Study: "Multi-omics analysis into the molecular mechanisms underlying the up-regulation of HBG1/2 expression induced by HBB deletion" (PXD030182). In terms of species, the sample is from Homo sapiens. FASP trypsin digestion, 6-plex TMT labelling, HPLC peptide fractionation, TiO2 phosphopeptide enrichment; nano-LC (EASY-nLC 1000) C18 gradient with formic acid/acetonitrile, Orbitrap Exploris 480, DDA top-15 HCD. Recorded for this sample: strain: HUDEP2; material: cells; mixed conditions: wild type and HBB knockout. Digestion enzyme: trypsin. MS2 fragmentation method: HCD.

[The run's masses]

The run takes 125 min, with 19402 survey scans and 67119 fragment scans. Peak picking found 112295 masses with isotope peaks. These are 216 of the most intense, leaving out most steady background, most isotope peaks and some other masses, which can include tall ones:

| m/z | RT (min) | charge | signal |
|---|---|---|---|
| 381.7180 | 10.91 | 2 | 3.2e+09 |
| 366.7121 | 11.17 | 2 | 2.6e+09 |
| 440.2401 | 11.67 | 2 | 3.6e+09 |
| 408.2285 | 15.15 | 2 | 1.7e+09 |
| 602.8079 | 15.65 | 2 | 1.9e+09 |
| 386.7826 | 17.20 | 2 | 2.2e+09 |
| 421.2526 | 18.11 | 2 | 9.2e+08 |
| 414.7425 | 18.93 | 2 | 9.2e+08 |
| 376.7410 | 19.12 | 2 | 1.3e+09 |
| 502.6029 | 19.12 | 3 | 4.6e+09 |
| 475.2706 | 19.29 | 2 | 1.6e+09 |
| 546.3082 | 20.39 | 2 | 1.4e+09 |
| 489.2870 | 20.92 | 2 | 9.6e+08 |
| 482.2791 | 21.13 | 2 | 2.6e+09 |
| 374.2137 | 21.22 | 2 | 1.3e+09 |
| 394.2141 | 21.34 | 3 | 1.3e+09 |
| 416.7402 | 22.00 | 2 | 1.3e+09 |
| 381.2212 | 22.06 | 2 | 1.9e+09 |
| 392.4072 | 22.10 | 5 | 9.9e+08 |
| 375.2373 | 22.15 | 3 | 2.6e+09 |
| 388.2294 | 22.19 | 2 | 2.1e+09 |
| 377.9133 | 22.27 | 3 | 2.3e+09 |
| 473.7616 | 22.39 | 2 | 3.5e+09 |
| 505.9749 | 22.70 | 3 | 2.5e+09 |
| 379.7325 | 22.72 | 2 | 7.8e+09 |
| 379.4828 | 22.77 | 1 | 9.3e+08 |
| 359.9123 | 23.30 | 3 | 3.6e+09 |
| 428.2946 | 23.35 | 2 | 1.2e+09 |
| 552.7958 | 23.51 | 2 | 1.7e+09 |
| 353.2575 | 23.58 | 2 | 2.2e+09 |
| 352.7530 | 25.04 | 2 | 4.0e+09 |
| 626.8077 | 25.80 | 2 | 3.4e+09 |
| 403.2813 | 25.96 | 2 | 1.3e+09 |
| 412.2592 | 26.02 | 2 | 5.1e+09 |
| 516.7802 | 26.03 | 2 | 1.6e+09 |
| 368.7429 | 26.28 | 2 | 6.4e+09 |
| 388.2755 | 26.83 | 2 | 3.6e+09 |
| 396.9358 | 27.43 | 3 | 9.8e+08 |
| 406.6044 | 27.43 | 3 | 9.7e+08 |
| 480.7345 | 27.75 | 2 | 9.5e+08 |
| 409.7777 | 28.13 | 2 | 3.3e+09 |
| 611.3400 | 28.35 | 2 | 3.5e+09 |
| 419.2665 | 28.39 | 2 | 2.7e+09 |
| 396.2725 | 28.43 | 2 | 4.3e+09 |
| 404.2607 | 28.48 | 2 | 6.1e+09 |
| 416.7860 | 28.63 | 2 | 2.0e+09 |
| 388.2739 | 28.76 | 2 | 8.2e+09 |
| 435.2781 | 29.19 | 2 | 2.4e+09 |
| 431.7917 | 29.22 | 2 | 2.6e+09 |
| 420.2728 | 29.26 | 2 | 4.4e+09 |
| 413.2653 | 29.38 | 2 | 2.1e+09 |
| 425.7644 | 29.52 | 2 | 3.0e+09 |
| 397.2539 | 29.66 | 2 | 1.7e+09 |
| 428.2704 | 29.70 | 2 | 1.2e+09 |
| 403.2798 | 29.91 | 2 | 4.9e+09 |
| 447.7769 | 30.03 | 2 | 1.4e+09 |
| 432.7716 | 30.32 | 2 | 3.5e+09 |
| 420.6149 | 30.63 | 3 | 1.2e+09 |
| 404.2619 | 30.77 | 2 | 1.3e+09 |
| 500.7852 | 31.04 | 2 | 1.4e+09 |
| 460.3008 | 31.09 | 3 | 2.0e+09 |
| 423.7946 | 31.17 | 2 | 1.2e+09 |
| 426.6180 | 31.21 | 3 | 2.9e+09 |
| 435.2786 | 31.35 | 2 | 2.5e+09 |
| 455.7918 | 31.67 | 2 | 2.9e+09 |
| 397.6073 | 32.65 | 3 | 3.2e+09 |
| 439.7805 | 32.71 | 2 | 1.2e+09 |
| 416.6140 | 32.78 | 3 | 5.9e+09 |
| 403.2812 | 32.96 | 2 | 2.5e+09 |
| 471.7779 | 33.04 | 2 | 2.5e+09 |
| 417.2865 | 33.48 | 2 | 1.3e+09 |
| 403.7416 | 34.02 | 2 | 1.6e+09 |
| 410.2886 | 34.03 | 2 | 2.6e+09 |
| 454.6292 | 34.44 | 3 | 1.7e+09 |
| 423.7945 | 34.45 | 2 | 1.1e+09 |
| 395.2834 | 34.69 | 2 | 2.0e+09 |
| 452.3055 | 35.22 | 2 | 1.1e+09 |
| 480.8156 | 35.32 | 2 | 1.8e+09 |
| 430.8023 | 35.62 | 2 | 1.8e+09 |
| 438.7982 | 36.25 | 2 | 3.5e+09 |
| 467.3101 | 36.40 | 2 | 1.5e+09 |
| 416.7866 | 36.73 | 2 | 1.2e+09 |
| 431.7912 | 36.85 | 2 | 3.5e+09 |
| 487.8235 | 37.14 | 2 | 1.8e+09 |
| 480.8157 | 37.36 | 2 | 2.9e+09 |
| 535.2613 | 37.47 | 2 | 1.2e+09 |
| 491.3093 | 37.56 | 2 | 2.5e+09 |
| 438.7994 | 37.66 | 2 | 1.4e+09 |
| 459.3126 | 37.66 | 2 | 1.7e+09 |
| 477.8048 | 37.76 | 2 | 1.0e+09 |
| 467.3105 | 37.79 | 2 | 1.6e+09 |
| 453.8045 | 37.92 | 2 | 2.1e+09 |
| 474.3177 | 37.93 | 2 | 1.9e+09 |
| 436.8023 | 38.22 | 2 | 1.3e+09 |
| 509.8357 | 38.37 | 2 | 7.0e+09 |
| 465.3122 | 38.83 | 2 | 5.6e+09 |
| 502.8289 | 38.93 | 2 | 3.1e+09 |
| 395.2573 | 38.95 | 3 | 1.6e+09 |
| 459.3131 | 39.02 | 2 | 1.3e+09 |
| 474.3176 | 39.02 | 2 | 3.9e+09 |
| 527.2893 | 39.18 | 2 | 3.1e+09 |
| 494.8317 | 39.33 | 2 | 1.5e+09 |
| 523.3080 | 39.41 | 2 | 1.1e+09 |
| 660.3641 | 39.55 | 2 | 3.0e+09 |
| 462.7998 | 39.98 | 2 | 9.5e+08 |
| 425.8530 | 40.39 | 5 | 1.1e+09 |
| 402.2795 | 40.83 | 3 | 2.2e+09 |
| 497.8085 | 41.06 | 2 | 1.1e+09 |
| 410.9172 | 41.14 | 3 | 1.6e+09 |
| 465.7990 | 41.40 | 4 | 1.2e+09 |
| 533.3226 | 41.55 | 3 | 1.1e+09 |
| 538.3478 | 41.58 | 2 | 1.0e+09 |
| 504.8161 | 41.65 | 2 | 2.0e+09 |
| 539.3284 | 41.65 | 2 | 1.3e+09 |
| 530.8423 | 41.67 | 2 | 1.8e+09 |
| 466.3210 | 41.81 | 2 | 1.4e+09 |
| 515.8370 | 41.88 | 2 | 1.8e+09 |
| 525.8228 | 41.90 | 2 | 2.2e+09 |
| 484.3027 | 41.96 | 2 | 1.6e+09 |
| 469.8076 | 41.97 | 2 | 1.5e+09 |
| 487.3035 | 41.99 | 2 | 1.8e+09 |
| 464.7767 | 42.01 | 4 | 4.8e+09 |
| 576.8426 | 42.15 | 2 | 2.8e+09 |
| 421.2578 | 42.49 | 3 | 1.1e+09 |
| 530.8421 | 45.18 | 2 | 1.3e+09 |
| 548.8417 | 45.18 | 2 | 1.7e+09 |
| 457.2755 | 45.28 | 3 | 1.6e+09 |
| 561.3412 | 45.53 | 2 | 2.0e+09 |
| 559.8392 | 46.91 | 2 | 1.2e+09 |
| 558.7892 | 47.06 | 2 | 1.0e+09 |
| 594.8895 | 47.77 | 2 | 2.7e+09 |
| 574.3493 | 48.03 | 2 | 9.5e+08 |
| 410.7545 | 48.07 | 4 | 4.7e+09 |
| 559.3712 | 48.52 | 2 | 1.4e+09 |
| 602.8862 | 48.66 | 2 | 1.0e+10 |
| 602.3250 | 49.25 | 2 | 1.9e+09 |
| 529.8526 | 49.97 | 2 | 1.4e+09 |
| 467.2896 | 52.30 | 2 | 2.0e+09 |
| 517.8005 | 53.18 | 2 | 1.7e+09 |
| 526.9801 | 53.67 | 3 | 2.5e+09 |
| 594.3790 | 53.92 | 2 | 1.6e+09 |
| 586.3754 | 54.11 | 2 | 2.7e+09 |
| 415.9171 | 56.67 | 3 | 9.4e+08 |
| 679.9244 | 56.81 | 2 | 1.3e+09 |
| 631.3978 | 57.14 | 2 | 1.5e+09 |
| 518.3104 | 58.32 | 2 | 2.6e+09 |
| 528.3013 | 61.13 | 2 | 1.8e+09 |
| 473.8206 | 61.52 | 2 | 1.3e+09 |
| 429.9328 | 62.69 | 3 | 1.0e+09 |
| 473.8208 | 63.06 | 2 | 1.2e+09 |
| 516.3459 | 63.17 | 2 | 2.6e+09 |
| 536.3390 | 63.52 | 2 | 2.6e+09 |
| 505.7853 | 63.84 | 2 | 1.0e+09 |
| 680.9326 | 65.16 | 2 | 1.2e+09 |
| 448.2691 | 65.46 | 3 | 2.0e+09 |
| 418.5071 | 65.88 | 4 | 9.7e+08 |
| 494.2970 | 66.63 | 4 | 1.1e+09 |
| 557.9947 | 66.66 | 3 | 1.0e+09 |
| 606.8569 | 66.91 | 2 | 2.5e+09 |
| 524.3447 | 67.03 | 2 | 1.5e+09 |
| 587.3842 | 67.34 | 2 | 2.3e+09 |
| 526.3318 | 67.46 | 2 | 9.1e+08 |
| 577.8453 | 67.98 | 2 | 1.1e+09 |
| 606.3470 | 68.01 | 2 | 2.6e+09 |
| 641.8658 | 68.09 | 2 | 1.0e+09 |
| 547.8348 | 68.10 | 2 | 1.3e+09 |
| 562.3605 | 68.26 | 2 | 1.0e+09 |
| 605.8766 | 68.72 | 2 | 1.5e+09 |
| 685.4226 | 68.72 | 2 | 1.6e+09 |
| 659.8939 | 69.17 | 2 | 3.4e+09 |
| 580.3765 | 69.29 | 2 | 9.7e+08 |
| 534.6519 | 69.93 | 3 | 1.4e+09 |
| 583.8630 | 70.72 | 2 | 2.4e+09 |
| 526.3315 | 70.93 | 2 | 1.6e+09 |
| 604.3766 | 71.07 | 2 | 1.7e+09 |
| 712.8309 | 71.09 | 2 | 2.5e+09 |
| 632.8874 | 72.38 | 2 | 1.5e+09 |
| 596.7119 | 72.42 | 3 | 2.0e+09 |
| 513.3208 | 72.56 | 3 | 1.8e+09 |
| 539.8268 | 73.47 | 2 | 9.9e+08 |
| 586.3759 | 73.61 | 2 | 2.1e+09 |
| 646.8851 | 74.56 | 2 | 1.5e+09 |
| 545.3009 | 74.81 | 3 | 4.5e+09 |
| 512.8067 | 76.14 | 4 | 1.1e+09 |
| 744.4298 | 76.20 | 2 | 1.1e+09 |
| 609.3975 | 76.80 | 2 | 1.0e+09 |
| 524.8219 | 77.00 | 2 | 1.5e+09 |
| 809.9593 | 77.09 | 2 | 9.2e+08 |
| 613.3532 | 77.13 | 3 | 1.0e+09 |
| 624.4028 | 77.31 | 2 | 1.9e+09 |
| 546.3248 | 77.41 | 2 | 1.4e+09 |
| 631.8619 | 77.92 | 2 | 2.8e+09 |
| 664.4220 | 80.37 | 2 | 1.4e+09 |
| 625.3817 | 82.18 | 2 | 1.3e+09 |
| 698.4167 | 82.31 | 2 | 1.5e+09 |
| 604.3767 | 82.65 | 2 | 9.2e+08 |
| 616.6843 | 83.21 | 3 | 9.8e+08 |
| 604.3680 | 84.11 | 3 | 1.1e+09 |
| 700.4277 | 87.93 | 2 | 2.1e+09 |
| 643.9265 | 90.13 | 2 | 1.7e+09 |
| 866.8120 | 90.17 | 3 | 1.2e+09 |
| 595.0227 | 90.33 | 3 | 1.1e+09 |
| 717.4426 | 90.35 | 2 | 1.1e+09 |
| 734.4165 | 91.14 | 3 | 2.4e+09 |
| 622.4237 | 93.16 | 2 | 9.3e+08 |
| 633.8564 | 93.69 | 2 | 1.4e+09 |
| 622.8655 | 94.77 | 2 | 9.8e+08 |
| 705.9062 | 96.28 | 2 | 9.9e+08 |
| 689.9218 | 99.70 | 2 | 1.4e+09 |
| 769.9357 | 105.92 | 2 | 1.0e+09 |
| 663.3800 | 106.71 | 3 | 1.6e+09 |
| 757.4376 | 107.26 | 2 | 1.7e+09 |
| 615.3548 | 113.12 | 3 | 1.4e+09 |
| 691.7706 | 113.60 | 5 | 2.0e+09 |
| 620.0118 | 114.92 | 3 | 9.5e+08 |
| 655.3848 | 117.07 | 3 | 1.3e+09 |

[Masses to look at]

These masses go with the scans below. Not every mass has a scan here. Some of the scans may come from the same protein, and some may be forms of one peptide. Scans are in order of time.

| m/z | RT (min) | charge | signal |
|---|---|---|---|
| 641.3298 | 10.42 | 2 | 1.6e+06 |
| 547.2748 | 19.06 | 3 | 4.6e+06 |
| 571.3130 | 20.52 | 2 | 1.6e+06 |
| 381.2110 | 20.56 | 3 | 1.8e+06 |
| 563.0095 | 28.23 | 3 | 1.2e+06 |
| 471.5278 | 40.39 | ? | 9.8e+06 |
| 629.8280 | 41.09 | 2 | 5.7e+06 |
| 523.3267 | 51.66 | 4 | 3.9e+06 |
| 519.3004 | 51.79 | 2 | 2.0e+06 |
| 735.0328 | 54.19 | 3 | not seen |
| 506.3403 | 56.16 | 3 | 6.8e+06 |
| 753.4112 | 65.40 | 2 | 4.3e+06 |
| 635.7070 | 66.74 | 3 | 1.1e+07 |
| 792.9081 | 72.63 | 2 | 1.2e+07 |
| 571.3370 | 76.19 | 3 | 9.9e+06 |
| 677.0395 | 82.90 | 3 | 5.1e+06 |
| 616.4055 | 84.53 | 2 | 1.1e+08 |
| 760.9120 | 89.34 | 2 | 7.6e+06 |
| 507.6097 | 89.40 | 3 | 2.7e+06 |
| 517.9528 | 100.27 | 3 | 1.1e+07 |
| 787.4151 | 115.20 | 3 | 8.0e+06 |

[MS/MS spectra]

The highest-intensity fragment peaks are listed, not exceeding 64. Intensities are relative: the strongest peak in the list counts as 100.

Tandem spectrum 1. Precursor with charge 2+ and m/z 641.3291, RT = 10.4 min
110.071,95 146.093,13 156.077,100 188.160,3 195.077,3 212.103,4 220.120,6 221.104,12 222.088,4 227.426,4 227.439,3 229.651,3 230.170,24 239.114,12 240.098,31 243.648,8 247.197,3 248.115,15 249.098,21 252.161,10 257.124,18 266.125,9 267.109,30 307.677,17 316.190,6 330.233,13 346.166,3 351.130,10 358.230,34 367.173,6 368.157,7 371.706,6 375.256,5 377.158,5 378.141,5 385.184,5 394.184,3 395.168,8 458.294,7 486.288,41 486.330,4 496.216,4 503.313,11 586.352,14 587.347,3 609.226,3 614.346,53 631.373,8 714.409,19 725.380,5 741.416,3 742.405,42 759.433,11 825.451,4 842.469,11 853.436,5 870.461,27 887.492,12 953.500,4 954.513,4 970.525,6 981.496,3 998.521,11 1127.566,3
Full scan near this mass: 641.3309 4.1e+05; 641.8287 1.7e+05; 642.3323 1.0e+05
Putative peptide: (+229.16)-QQQQQQQH [0.99]
From: Chromodomain-helicase-DNA-binding protein 1 (CHD1, O14646) (or a close relative)
Annotated peaks:
156.077,y1
110.071,H immonium
614.346,b3
742.405,b4
486.288,b2
358.230,b1
267.109,y2-NH3
870.461,b5
230.170,cleaved tag
714.409,a4
257.124,int QQ
586.352,a3
330.233,a1
842.469,a5
998.521,b6
266.125,y2-H2O
395.168,y3-NH3
458.294,a2
970.525,a6
725.380,b4-NH3
853.436,b5-NH3
385.184,int QQQ
394.184,y3-H2O
981.496,b6-NH3

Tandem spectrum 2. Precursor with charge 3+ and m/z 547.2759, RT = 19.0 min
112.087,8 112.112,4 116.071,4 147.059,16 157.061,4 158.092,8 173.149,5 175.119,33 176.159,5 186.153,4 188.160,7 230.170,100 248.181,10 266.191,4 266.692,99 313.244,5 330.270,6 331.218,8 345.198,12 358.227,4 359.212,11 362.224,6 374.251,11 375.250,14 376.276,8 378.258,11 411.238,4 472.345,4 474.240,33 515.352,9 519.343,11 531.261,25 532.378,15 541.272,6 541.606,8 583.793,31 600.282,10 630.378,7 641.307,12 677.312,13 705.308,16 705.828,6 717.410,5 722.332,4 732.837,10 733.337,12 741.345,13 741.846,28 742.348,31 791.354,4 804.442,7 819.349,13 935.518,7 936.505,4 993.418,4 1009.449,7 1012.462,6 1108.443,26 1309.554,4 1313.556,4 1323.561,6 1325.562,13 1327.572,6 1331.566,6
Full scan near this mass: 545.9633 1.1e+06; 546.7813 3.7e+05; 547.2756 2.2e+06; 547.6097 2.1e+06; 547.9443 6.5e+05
Putative peptide: [+229.1629]-EDGC[+71.0371]NSSDK[+229.1629]R [0.90]
From: Transcriptional regulator ATRX (ATRX, P46100)
Annotated peaks:
230.170,cleaved tag
266.692,y2++
474.240,b2
175.119,y1
583.793,y8++
1108.443,b8
531.261,b3
705.308,b4
532.378,y2
677.312,a4
819.349,b5
641.307,y9++
359.212,b1
515.352,y2-NH3
541.606,parent-NH3+++
112.087,R-NH3 immonium
331.218,a1
158.092,y1-NH3
935.518,y6
804.442,y5-NH3
630.378,y3-NH3
541.272,parent-H2O+++
717.410,y4-NH3
411.238,y5++
993.418,b7
791.354,a5

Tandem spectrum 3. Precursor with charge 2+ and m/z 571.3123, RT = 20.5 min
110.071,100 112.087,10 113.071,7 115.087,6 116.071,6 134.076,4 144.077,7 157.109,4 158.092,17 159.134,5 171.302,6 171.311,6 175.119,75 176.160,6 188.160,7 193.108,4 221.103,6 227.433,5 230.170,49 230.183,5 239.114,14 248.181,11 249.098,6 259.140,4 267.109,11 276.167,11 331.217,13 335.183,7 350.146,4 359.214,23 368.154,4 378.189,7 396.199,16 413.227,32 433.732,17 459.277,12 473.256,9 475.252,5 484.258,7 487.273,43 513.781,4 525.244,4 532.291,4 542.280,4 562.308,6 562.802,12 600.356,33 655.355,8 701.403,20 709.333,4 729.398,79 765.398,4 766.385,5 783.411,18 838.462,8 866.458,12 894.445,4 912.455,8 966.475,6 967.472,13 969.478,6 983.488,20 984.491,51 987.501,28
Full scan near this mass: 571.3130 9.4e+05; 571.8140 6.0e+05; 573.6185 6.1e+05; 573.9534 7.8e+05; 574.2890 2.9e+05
Putative peptide: (+229.16)-EQLEHTR [0.99]
From: Chromodomain-helicase-DNA-binding protein 1 (CHD1, O14646) (or a close relative)
Annotated peaks:
110.071,H immonium
729.398,b4
175.119,y1
230.170,cleaved tag
487.273,b2
600.356,b3
413.227,y3
359.214,b1
701.403,a4
783.411,y6
433.732,b5++
158.092,y1-NH3
396.199,y3-NH3
239.114,int HT
331.217,a1
562.802,parent-NH3++
459.277,a2
866.458,b5
276.167,y2
267.109,int EH
112.087,R-NH3 immonium
655.355,y5
838.462,a5
484.258,b6++
249.098,int EH-H2O
562.308,parent-H2O++
221.103,int HT-H2O
766.385,y6-NH3
475.252,b6-H2O++
765.398,y6-H2O
259.140,y2-NH3
350.146,int EHT-H2O
157.109,y1-H2O
525.244,y4-NH3
368.154,int EHT

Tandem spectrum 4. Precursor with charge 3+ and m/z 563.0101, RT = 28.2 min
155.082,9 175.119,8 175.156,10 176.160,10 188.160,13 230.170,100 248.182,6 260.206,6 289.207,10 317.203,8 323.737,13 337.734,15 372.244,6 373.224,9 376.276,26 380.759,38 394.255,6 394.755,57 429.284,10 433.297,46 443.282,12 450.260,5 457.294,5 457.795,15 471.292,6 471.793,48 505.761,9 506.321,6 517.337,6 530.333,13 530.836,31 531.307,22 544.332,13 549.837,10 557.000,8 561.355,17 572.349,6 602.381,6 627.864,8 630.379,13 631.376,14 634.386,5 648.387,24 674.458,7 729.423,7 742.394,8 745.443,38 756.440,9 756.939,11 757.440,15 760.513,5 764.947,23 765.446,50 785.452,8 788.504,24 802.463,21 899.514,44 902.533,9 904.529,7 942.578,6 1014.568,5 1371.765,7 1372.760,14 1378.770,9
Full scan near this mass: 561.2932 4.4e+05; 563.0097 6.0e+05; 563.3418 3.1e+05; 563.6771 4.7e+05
Putative peptide: (+229.16)-SK(+229.16)NPGPSQGK(+229.16) [0.99]
From: Transcriptional regulator ATRX (ATRX, P46100)
Annotated peaks:
230.170,cleaved tag
394.755,b3++
471.793,b5++
433.297,y2
899.514,y7
745.443,y5
376.276,y1
788.504,b3
648.387,y4
802.463,y6
561.355,y3
337.734,b2++
544.332,y3-NH3
630.379,y4-H2O
443.282,b4++
289.207,a1
373.224,y5++
155.082,int PG
627.864,b8++
317.203,b1
557.000,parent-H2O+++
674.458,b2
942.578,b5
760.513,a3
450.260,y7++

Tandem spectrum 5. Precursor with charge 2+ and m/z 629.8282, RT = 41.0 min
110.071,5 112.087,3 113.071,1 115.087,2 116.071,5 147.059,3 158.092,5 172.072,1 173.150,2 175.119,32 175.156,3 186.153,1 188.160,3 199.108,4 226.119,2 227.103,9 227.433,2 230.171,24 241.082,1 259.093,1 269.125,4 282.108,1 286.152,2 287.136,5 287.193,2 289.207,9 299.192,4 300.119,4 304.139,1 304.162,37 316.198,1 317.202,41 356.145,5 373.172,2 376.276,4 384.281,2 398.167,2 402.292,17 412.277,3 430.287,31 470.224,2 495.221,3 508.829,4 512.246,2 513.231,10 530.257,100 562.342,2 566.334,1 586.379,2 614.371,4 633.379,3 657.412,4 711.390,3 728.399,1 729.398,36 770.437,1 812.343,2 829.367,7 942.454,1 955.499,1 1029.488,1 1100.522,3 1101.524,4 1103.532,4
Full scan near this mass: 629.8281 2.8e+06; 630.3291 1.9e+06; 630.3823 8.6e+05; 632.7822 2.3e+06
Putative peptide: (+229.16)-SIPSDPEER [0.99]
From: Chromodomain-helicase-DNA-binding protein 1 (CHD1, O14646)
Annotated peaks:
530.257,y4
317.202,b1
304.162,y2
729.398,b5
175.119,y1
430.287,b2
230.171,cleaved tag
402.292,a2
513.231,y4-NH3
289.207,a1
227.103,int PE
829.367,y7
158.092,y1-NH3
356.145,int PEE
287.136,y2-NH3
199.108,int PE-CO
614.371,b4
300.119,int PSD
412.277,b2-H2O
711.390,b5-H2O
112.087,R-NH3 immonium
586.379,a4
512.246,y4-H2O
812.343,y7-NH3
286.152,y2-H2O
282.108,int PSD-H2O
241.082,int EE-H2O
942.454,y8
259.093,int EE
955.499,b7

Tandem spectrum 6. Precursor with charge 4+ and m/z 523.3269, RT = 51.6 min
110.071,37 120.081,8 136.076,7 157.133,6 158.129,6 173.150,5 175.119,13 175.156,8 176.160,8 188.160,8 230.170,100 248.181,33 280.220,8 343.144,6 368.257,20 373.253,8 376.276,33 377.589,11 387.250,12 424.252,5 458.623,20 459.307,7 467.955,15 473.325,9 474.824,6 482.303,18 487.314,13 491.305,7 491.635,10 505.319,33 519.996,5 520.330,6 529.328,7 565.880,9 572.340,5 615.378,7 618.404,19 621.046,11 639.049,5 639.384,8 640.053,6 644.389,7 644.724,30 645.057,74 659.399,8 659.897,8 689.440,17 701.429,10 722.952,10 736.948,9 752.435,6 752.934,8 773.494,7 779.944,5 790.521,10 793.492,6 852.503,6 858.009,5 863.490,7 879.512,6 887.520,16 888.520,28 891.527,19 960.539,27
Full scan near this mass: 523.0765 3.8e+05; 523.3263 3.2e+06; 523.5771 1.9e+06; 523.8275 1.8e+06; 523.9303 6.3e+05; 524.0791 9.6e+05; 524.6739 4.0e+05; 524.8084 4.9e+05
Putative peptide: [+229.1629]-K[+229.1629]GEK[+229.1629]PC[+71.0371]ALEK[+229.1629] [0.90]
From: Transcriptional regulator ATRX (ATRX, P46100)
Annotated peaks:
230.170,cleaved tag
376.276,y1
505.319,y2
960.539,y6
618.404,y3
689.440,y4
467.955,b6+++
487.314,y2-H2O
387.250,b3++
377.589,b4+++
491.635,b7+++
701.429,b6++
736.948,b7++
565.880,b4++
659.897,y7++ iso1
659.399,y7++
752.934,y9++ iso1
863.490,y5
529.328,b8+++
773.494,b3
343.144,int PC[+71.0371]A
793.492,b8++
752.435,y9++
572.340,b9+++
858.009,b9++

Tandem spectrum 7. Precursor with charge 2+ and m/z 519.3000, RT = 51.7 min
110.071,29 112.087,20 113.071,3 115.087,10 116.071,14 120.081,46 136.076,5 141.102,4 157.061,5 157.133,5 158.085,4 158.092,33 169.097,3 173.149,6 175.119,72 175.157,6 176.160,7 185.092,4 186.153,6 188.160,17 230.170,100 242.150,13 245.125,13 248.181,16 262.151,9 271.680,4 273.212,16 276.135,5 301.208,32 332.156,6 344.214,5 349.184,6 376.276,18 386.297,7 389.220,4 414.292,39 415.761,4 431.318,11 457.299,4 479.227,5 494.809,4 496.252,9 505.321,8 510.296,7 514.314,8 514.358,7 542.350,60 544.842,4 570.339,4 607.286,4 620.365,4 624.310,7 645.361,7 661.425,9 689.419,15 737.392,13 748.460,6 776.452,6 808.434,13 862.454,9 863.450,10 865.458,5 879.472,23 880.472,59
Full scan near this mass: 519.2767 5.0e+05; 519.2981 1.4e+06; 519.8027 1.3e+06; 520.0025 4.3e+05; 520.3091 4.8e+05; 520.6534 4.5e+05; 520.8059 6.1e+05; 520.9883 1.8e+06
Putative peptide: (+229.16)-ALQFSSR [0.99]
From: DnaJ homolog subfamily C member 11 (DNAJC11, Q9NVH1)
Annotated peaks:
230.170,cleaved tag
175.119,y1
542.350,b3
120.081,F immonium
414.292,b2
158.092,y1-NH3
301.208,b1
112.087,R-NH3 immonium
273.212,a1
689.419,b4
242.150,int LQ
245.125,y2-NH3
737.392,y6
661.425,a4
496.252,y4
262.151,y2
624.310,y5
510.296,parent-H2O++
386.297,a2
514.358,a3
349.184,y3
332.156,y3-NH3
748.460,a5
776.452,b5
276.135,int QF
479.227,y4-NH3
607.286,y5-NH3
389.220,int LQF

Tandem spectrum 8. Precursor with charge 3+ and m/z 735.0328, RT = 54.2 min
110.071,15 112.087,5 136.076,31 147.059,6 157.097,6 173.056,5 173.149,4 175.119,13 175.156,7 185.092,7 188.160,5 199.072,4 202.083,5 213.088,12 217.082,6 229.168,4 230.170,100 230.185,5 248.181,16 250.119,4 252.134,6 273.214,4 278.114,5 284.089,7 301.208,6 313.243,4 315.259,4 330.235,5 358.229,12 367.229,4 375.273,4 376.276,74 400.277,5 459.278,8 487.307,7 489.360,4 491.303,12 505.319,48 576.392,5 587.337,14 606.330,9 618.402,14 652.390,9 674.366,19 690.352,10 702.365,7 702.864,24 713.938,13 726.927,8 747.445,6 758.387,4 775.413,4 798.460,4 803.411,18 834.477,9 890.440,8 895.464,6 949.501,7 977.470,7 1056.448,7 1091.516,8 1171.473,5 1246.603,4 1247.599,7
Putative peptide: (+229.16)-QTQSESSNYDSELEK(+229.16) [0.99]
From: Transcriptional regulator ATRX (ATRX, P46100)
Annotated peaks:
230.170,cleaved tag
376.276,y1
505.319,y2
136.076,Y immonium
674.366,b4
803.411,b5
587.337,b3
618.402,y3
358.229,b1
834.477,y5
890.440,b6
459.278,b2
1091.516,b8
977.470,b7
487.307,y2-H2O
949.501,y6
217.082,int SE
747.445,y4
330.235,a1
202.083,int SN
278.114,int NY
775.413,a5
250.119,int NY-CO
199.072,int SE-H2O

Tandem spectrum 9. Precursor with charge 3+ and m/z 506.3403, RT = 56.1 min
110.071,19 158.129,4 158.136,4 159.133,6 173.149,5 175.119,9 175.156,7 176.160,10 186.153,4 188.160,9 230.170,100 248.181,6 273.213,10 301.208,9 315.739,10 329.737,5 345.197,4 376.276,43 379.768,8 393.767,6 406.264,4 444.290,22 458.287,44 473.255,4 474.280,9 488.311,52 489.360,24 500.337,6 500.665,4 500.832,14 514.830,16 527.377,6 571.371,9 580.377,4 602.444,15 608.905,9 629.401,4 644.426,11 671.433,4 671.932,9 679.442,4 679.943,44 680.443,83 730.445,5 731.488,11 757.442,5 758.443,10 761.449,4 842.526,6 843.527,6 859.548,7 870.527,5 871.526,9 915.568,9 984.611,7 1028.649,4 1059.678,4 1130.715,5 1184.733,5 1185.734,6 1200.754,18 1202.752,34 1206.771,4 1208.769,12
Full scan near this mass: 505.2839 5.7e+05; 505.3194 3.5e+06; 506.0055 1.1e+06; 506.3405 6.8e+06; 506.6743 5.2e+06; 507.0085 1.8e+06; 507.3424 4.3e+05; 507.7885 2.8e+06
Putative peptide: (+229.16)-AK(+229.16)QEILK(+229.16) [0.99]
From: Kinetochore-associated protein NSL1 homolog (NSL1, Q96IY1)
Annotated peaks:
230.170,cleaved tag
458.287,b4++
376.276,y1
489.360,y2
514.830,b5++
602.444,y3
731.488,y4
273.213,a1
915.568,b4
571.371,b6++
608.905,y6++
301.208,b1
859.548,y5
843.527,y5-NH3 iso1
842.526,y5-NH3
393.767,b3++
500.337,parent-H2O+++
329.737,b2++
1028.649,b5
500.665,parent-NH3+++

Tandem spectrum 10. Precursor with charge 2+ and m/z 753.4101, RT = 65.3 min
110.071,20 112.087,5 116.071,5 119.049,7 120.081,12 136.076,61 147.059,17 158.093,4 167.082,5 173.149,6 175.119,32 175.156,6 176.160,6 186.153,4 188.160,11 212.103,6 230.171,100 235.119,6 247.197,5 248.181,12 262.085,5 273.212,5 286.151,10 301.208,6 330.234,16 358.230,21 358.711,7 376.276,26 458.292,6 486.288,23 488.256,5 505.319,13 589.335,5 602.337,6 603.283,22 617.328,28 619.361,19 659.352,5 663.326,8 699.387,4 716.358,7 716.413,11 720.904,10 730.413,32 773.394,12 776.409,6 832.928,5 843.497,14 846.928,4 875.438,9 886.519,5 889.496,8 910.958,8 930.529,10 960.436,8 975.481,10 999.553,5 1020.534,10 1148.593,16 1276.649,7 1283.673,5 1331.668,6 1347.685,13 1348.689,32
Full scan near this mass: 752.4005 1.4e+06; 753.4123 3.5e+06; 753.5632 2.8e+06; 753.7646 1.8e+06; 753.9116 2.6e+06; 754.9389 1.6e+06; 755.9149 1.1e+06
Putative peptide: [+229.1629]-QQMLISC[+71.0371]VQR [0.90]
From: Transcriptional regulator ATRX (ATRX, P46100)
Annotated peaks:
230.171,cleaved tag
175.119,y1
730.413,b4
617.328,b3
486.288,b2
358.230,b1
330.234,a1
1148.593,y9
843.497,b5
286.151,y2-NH3
930.529,b6
1020.534,y8
663.326,y5
889.496,y7
776.409,y6
458.292,a2
112.087,R-NH3 immonium
488.256,int LISC[+71.0371]
589.335,a3
158.093,y1-NH3

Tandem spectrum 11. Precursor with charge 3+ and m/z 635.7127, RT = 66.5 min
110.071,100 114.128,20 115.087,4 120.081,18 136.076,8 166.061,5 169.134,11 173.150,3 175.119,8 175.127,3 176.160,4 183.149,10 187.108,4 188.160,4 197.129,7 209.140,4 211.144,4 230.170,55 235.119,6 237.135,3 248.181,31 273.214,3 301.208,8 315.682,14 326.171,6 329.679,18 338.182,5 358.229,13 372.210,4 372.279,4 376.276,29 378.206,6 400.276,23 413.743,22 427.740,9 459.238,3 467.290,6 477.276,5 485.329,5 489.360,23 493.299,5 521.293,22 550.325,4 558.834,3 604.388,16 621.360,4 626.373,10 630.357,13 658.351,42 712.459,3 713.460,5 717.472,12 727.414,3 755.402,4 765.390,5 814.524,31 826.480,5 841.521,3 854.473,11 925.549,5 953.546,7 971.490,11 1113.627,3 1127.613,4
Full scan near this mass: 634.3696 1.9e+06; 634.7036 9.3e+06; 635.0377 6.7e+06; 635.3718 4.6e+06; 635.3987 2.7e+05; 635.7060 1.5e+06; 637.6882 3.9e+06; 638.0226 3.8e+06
Putative peptide: (+229.16)-QYHPVVHPLDLK(+229.16) via the M+1 peak [0.99]
From: Kinetochore-associated protein NSL1 homolog (NSL1, Q96IY1)
Annotated peaks:
110.071,H immonium
230.170,cleaved tag
658.351,b3
814.524,y5
376.276,y1
489.360,y2
521.293,b2
329.679,b3++
604.388,y3
358.229,b1
630.357,a3
717.472,y4
169.134,int PV-CO
854.473,b5
183.149,int PL-CO
427.740,b5++
136.076,Y immonium
197.129,int PV
953.546,b6
235.119,int HP
378.206,b4++
326.171,int PLD
467.290,y6-H2O++
826.480,a5
493.299,a2
477.276,b6++
925.549,a6
209.140,int VH-CO
211.144,int PL
755.402,b4
727.414,a4
237.135,int VH

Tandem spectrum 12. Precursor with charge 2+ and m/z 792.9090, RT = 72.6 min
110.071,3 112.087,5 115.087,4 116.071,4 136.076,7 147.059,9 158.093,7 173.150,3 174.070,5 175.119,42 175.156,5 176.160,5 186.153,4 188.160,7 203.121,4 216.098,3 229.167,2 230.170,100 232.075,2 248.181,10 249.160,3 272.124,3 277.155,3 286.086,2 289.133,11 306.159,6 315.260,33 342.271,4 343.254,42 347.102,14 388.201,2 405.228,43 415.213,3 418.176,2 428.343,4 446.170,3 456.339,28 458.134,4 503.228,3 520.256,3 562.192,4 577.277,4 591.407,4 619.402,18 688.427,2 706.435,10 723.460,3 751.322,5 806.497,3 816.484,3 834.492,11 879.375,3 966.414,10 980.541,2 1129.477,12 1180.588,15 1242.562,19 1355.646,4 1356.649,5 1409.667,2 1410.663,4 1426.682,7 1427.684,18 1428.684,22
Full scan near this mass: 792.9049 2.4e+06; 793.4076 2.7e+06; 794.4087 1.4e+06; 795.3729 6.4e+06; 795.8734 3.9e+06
Putative peptide: [+229.1629]-ILYSQC[+71.0371]GDVMR [0.90]
From: Myosin light polypeptide 6 (MYL6, P60660) (or a close relative)
Annotated peaks:
230.170,cleaved tag
405.228,y3
343.254,b1
175.119,y1
315.260,a1
456.339,b2
1242.562,y10
619.402,b3
1180.588,b8
347.102,int C[+71.0371]GD
1129.477,y9
289.133,y2-NH3
834.492,b5
706.435,b4
966.414,y8
158.093,y1-NH3
136.076,Y immonium
306.159,y2
112.087,R-NH3 immonium
751.322,y6
428.343,a2
577.277,y5
591.407,a3
806.497,a5
216.098,int SQ
816.484,b5-H2O
446.170,int C[+71.0371]GDV
879.375,y7
503.228,y4-NH3
520.256,y4
272.124,int GDV
277.155,int LY
249.160,int LY-CO
688.427,b4-H2O
388.201,y3-NH3
232.075,int C[+71.0371]G

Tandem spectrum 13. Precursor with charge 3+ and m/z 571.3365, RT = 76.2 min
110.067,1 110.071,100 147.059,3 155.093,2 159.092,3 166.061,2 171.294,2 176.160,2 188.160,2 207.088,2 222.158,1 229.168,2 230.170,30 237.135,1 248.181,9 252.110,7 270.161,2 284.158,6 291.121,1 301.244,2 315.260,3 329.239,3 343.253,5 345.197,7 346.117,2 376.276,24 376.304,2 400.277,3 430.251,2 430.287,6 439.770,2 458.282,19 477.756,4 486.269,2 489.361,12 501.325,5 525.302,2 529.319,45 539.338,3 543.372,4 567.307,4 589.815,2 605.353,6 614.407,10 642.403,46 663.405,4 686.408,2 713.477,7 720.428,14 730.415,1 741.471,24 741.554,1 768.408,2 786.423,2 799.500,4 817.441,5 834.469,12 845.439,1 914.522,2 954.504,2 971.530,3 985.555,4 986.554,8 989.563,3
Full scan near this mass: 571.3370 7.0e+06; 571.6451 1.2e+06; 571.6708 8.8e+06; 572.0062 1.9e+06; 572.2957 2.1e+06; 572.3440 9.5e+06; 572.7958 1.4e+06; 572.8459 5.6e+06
Putative peptide: [+229.1629]-LGELVHNGC[+71.0371]IK[+229.1629] [0.90]
From: Chromodomain-helicase-DNA-binding protein 1 (CHD1, O14646)
Annotated peaks:
110.071,H immonium
642.403,b4
529.319,b3
230.170,cleaved tag
376.276,y1
741.471,b5
720.428,y4
834.469,y5
489.361,y2
614.407,a4
713.477,a5
252.110,int HN
343.253,b1
817.441,y5-NH3
501.325,a3
663.405,y3
477.756,y6-NH3++
315.260,a1
400.277,b2
971.530,y6
346.117,int NGC[+71.0371]
439.770,b6++
525.302,b8++
486.269,y6++
954.504,y6-NH3
237.135,int VH

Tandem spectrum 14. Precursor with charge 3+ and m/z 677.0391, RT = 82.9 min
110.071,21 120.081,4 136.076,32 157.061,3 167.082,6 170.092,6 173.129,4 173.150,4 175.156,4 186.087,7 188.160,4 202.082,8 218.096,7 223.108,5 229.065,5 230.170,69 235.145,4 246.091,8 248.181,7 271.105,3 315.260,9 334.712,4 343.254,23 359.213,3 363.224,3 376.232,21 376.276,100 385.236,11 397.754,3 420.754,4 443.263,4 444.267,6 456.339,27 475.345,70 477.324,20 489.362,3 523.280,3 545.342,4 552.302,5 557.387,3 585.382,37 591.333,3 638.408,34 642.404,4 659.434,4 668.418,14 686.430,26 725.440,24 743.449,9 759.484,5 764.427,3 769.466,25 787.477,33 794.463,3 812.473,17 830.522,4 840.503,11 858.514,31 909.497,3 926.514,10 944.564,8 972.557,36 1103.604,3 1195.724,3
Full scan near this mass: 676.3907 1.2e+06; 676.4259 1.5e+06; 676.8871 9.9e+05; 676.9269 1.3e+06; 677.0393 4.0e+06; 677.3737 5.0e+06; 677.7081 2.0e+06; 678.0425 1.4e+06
Putative peptide: (+229.16)-LIETTANMNSSYVK(+229.16) [0.99]
From: Transcriptional regulator ATRX (ATRX, P46100)
Annotated peaks:
376.276,y1
475.345,y2
230.170,cleaved tag
585.382,b3
972.557,b7
638.408,y3
787.477,b5
136.076,Y immonium
858.514,b6
456.339,b2
686.430,b4
769.466,b5-H2O
725.440,y4
343.254,b1
812.473,y5
668.418,b4-H2O
840.503,b6-H2O
926.514,y6
315.260,a1
944.564,a7
202.082,int NS
246.091,int NM
186.087,int AN
218.096,int NM-CO
759.484,a5
830.522,a6
557.387,a3
1103.604,b8
363.224,y4++
909.497,y6-NH3
794.463,y5-H2O

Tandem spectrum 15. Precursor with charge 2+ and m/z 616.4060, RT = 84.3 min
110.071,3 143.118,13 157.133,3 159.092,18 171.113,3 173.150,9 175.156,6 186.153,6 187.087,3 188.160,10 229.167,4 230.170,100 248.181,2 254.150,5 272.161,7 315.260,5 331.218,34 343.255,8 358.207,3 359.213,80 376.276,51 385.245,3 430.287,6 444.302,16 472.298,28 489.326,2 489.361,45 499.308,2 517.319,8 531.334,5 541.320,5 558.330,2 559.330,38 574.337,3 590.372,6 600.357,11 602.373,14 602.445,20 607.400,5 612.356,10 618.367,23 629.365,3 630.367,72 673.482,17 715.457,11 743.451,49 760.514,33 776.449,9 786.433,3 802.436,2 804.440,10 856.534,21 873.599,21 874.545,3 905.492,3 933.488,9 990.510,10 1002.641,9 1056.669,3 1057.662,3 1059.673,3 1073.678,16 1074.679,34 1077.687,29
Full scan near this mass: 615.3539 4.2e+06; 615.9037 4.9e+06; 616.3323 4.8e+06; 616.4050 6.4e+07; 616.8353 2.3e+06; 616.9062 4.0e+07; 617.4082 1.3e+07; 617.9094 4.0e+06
Putative peptide: (+229.16)-ELSAILK(+229.16) [0.60] or (+229.16)-EISAILK(+229.16) [0.40]
I/L variants: identical fragment masses.
From: Chromodomain-helicase-DNA-binding protein 1 (CHD1, O14646) (or a close relative)
Annotated peaks (best match):
230.170,cleaved tag
359.213,b1
630.367,b4
376.276,y1
743.451,b5
489.361,y2
559.330,b3
331.218,a1
760.514,y5
472.298,b2
873.599,y6
856.534,b6
602.445,y3
673.482,y4
444.302,a2
602.373,a4
715.457,a5
612.356,b4-H2O
272.161,int LSA
254.150,int LSA-H2O
541.320,b3-H2O
531.334,a3
607.400,parent-H2O++
385.245,int LSAI

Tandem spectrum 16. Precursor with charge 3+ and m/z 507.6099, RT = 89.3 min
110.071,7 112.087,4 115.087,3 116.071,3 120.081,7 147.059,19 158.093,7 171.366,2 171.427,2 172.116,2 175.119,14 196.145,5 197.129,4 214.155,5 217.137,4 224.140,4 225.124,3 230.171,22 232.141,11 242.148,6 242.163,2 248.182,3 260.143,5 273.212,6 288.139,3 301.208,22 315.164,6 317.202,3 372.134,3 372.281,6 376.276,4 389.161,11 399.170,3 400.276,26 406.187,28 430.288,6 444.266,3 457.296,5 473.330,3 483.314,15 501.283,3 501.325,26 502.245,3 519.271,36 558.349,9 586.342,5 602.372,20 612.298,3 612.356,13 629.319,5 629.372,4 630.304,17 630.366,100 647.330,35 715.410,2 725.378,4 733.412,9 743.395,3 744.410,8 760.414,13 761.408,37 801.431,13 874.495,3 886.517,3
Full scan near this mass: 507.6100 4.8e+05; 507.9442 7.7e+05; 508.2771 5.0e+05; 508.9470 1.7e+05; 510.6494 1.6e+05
Putative peptide: [+229.1629]-AVTEMLQLC[+71.0371]GR [0.90]
From: Kinetochore-associated protein NSL1 homolog (NSL1, Q96IY1)
Annotated peaks:
630.366,b4
761.408,b5
519.271,y4
647.330,y5
406.187,y3
400.276,b2
501.325,b3
301.208,b1
230.171,cleaved tag
602.372,a4
630.304,y5-NH3
483.314,b3-H2O
175.119,y1
612.356,b4-H2O
760.414,y6
232.141,y2
389.161,y3-NH3
733.412,a5
158.093,y1-NH3
372.281,a2
273.212,a1
242.148,int LQ
214.155,int LQ-CO
260.143,y4++
112.087,R-NH3 immonium
288.139,int LC[+71.0371]
502.245,y4-NH3
874.495,b6
473.330,a3
743.395,b5-H2O

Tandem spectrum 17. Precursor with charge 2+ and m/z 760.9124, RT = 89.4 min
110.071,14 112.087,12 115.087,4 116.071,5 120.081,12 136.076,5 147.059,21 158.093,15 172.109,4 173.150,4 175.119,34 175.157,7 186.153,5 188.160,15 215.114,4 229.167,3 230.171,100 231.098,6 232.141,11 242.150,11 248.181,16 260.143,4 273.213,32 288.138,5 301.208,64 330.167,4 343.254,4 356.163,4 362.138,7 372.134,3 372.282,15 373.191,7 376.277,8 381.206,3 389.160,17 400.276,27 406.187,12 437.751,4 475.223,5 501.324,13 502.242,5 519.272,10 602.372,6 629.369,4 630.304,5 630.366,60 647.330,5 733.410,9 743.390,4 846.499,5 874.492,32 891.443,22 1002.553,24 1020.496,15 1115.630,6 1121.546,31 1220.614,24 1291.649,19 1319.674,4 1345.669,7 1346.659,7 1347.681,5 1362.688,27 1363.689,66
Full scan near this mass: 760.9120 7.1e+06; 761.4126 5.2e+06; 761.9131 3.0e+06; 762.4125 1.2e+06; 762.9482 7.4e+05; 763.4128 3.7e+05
Same neutral mass as scan 16, in a different charge state and at about the same time. The peaks in common include scan 16's b3, b4, b6, y1, y2, y3, y4 and y5.
Putative peptide: [+229.1629]-AVTEMLQLC[+71.0371]GR [0.90]
From: Kinetochore-associated protein NSL1 homolog (NSL1, Q96IY1)
Annotated peaks:
230.171,cleaved tag
301.208,b1
630.366,b4
175.119,y1
273.213,a1
874.492,b6
1121.546,y9
400.276,b2
1220.614,y10
1002.553,b7
389.160,y3-NH3
158.093,y1-NH3
1020.496,y8
372.282,a2
501.324,b3
406.187,y3
112.087,R-NH3 immonium
232.141,y2
242.150,int LQ
519.272,y4
373.191,int MLQ
362.138,int TEM
602.372,a4
231.098,int TE
1115.630,b8
846.499,a6
647.330,y5
288.138,int LC[+71.0371]
630.304,y5-NH3
502.242,y4-NH3
475.223,int TEML
260.143,int LC[+71.0371]-CO
743.390,b5-H2O
330.167,int VTE
215.114,y2-NH3

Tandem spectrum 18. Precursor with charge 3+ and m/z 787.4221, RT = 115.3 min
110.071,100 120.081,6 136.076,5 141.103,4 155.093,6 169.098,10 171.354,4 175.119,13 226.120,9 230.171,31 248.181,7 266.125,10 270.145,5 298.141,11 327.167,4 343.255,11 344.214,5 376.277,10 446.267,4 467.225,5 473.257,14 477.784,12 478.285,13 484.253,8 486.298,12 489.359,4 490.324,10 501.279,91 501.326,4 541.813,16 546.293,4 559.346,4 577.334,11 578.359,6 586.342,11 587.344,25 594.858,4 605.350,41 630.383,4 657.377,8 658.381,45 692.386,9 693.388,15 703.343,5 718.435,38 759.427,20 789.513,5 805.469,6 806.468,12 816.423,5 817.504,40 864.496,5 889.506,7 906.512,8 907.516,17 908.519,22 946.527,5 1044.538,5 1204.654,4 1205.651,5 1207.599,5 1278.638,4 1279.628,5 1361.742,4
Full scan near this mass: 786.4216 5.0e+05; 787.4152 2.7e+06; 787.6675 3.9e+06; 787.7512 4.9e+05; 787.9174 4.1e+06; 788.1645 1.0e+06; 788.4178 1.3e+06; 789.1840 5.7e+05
Putative peptide: (+229.16)-LFN(+0.98)LVHQAYEVLSDPQTR [0.99]
From: DnaJ homolog subfamily C member 11 (DNAJC11, Q9NVH1)
Annotated peaks:
110.071,H immonium
501.279,y4
605.350,b3
817.504,b5
718.435,b4
230.171,cleaved tag
587.344,b3-H2O
541.813,b7++
175.119,y1
478.285,b6++ iso1
477.784,b6++
577.334,b8++
343.255,b1
266.125,int HQ
490.324,b2
226.120,int PQ
484.253,y4-NH3
120.081,F immonium
1207.599,y10
136.076,Y immonium
703.343,y6
816.423,y7
1044.538,y9
789.513,a5
1278.638,y11
327.167,int PQT

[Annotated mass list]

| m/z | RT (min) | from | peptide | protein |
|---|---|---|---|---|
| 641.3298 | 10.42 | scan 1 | (+229.16)-QQQQQQQH | CHD1 (or a close relative) |
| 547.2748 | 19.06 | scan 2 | [+229.1629]-EDGC[+71.0371]NSSDK[+229.1629]R | ATRX |
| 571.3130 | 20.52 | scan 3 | (+229.16)-EQLEHTR | CHD1 (or a close relative) |
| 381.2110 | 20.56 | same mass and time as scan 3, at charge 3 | (+229.16)-EQLEHTR | CHD1 (or a close relative) |
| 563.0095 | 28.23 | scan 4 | (+229.16)-SK(+229.16)NPGPSQGK(+229.16) | ATRX |
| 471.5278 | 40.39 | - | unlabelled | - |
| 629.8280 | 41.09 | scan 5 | (+229.16)-SIPSDPEER | CHD1 |
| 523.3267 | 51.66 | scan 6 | [+229.1629]-K[+229.1629]GEK[+229.1629]PC[+71.0371]ALEK[+229.1629] | ATRX |
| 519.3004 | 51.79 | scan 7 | (+229.16)-ALQFSSR | DNAJC11 |
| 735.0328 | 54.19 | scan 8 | (+229.16)-QTQSESSNYDSELEK(+229.16) | ATRX |
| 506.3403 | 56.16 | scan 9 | (+229.16)-AK(+229.16)QEILK(+229.16) | NSL1 |
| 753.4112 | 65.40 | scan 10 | [+229.1629]-QQMLISC[+71.0371]VQR | ATRX |
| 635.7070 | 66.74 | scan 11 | (+229.16)-QYHPVVHPLDLK(+229.16) via the M+1 peak | NSL1 |
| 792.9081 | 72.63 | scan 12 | [+229.1629]-ILYSQC[+71.0371]GDVMR | MYL6 (or a close relative) |
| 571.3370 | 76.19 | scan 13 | [+229.1629]-LGELVHNGC[+71.0371]IK[+229.1629] | CHD1 |
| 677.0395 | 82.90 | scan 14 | (+229.16)-LIETTANMNSSYVK(+229.16) | ATRX |
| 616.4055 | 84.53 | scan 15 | (+229.16)-ELSAILK(+229.16) (I or L uncertain) | CHD1 (or a close relative) |
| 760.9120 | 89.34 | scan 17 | [+229.1629]-AVTEMLQLC[+71.0371]GR | NSL1 |
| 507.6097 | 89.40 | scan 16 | [+229.1629]-AVTEMLQLC[+71.0371]GR | NSL1 |
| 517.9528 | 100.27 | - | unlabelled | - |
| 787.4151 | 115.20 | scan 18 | (+229.16)-LFN(+0.98)LVHQAYEVLSDPQTR | DNAJC11 |

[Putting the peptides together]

- Scans 1, 3, 5, 13 and 15: 5 peptides of Chromodomain-helicase-DNA-binding protein 1 (CHD1, O14646). These scans cover residues 107-114, 964-970, 1168-1178, 1227-1235 and 1442-1448 of its 1710 residues. 3 of the peptides could also come from a close relative.
- Scans 2, 4, 6, 8, 10 and 14: 6 peptides of Transcriptional regulator ATRX (ATRX, P46100). These scans cover residues 359-372, 445-454, 809-823, 1119-1128, 2398-2407 and 2481-2490 of its 2492 residues.
- Scans 7 and 18: 2 peptides of DnaJ homolog subfamily C member 11 (DNAJC11, Q9NVH1). These scans cover residues 58-75 and 242-248 of its 559 residues.
- Scans 9, 11, 16 and 17: 3 peptides of Kinetochore-associated protein NSL1 homolog (NSL1, Q96IY1). These scans cover residues 45-55 and 143-161 of its 281 residues.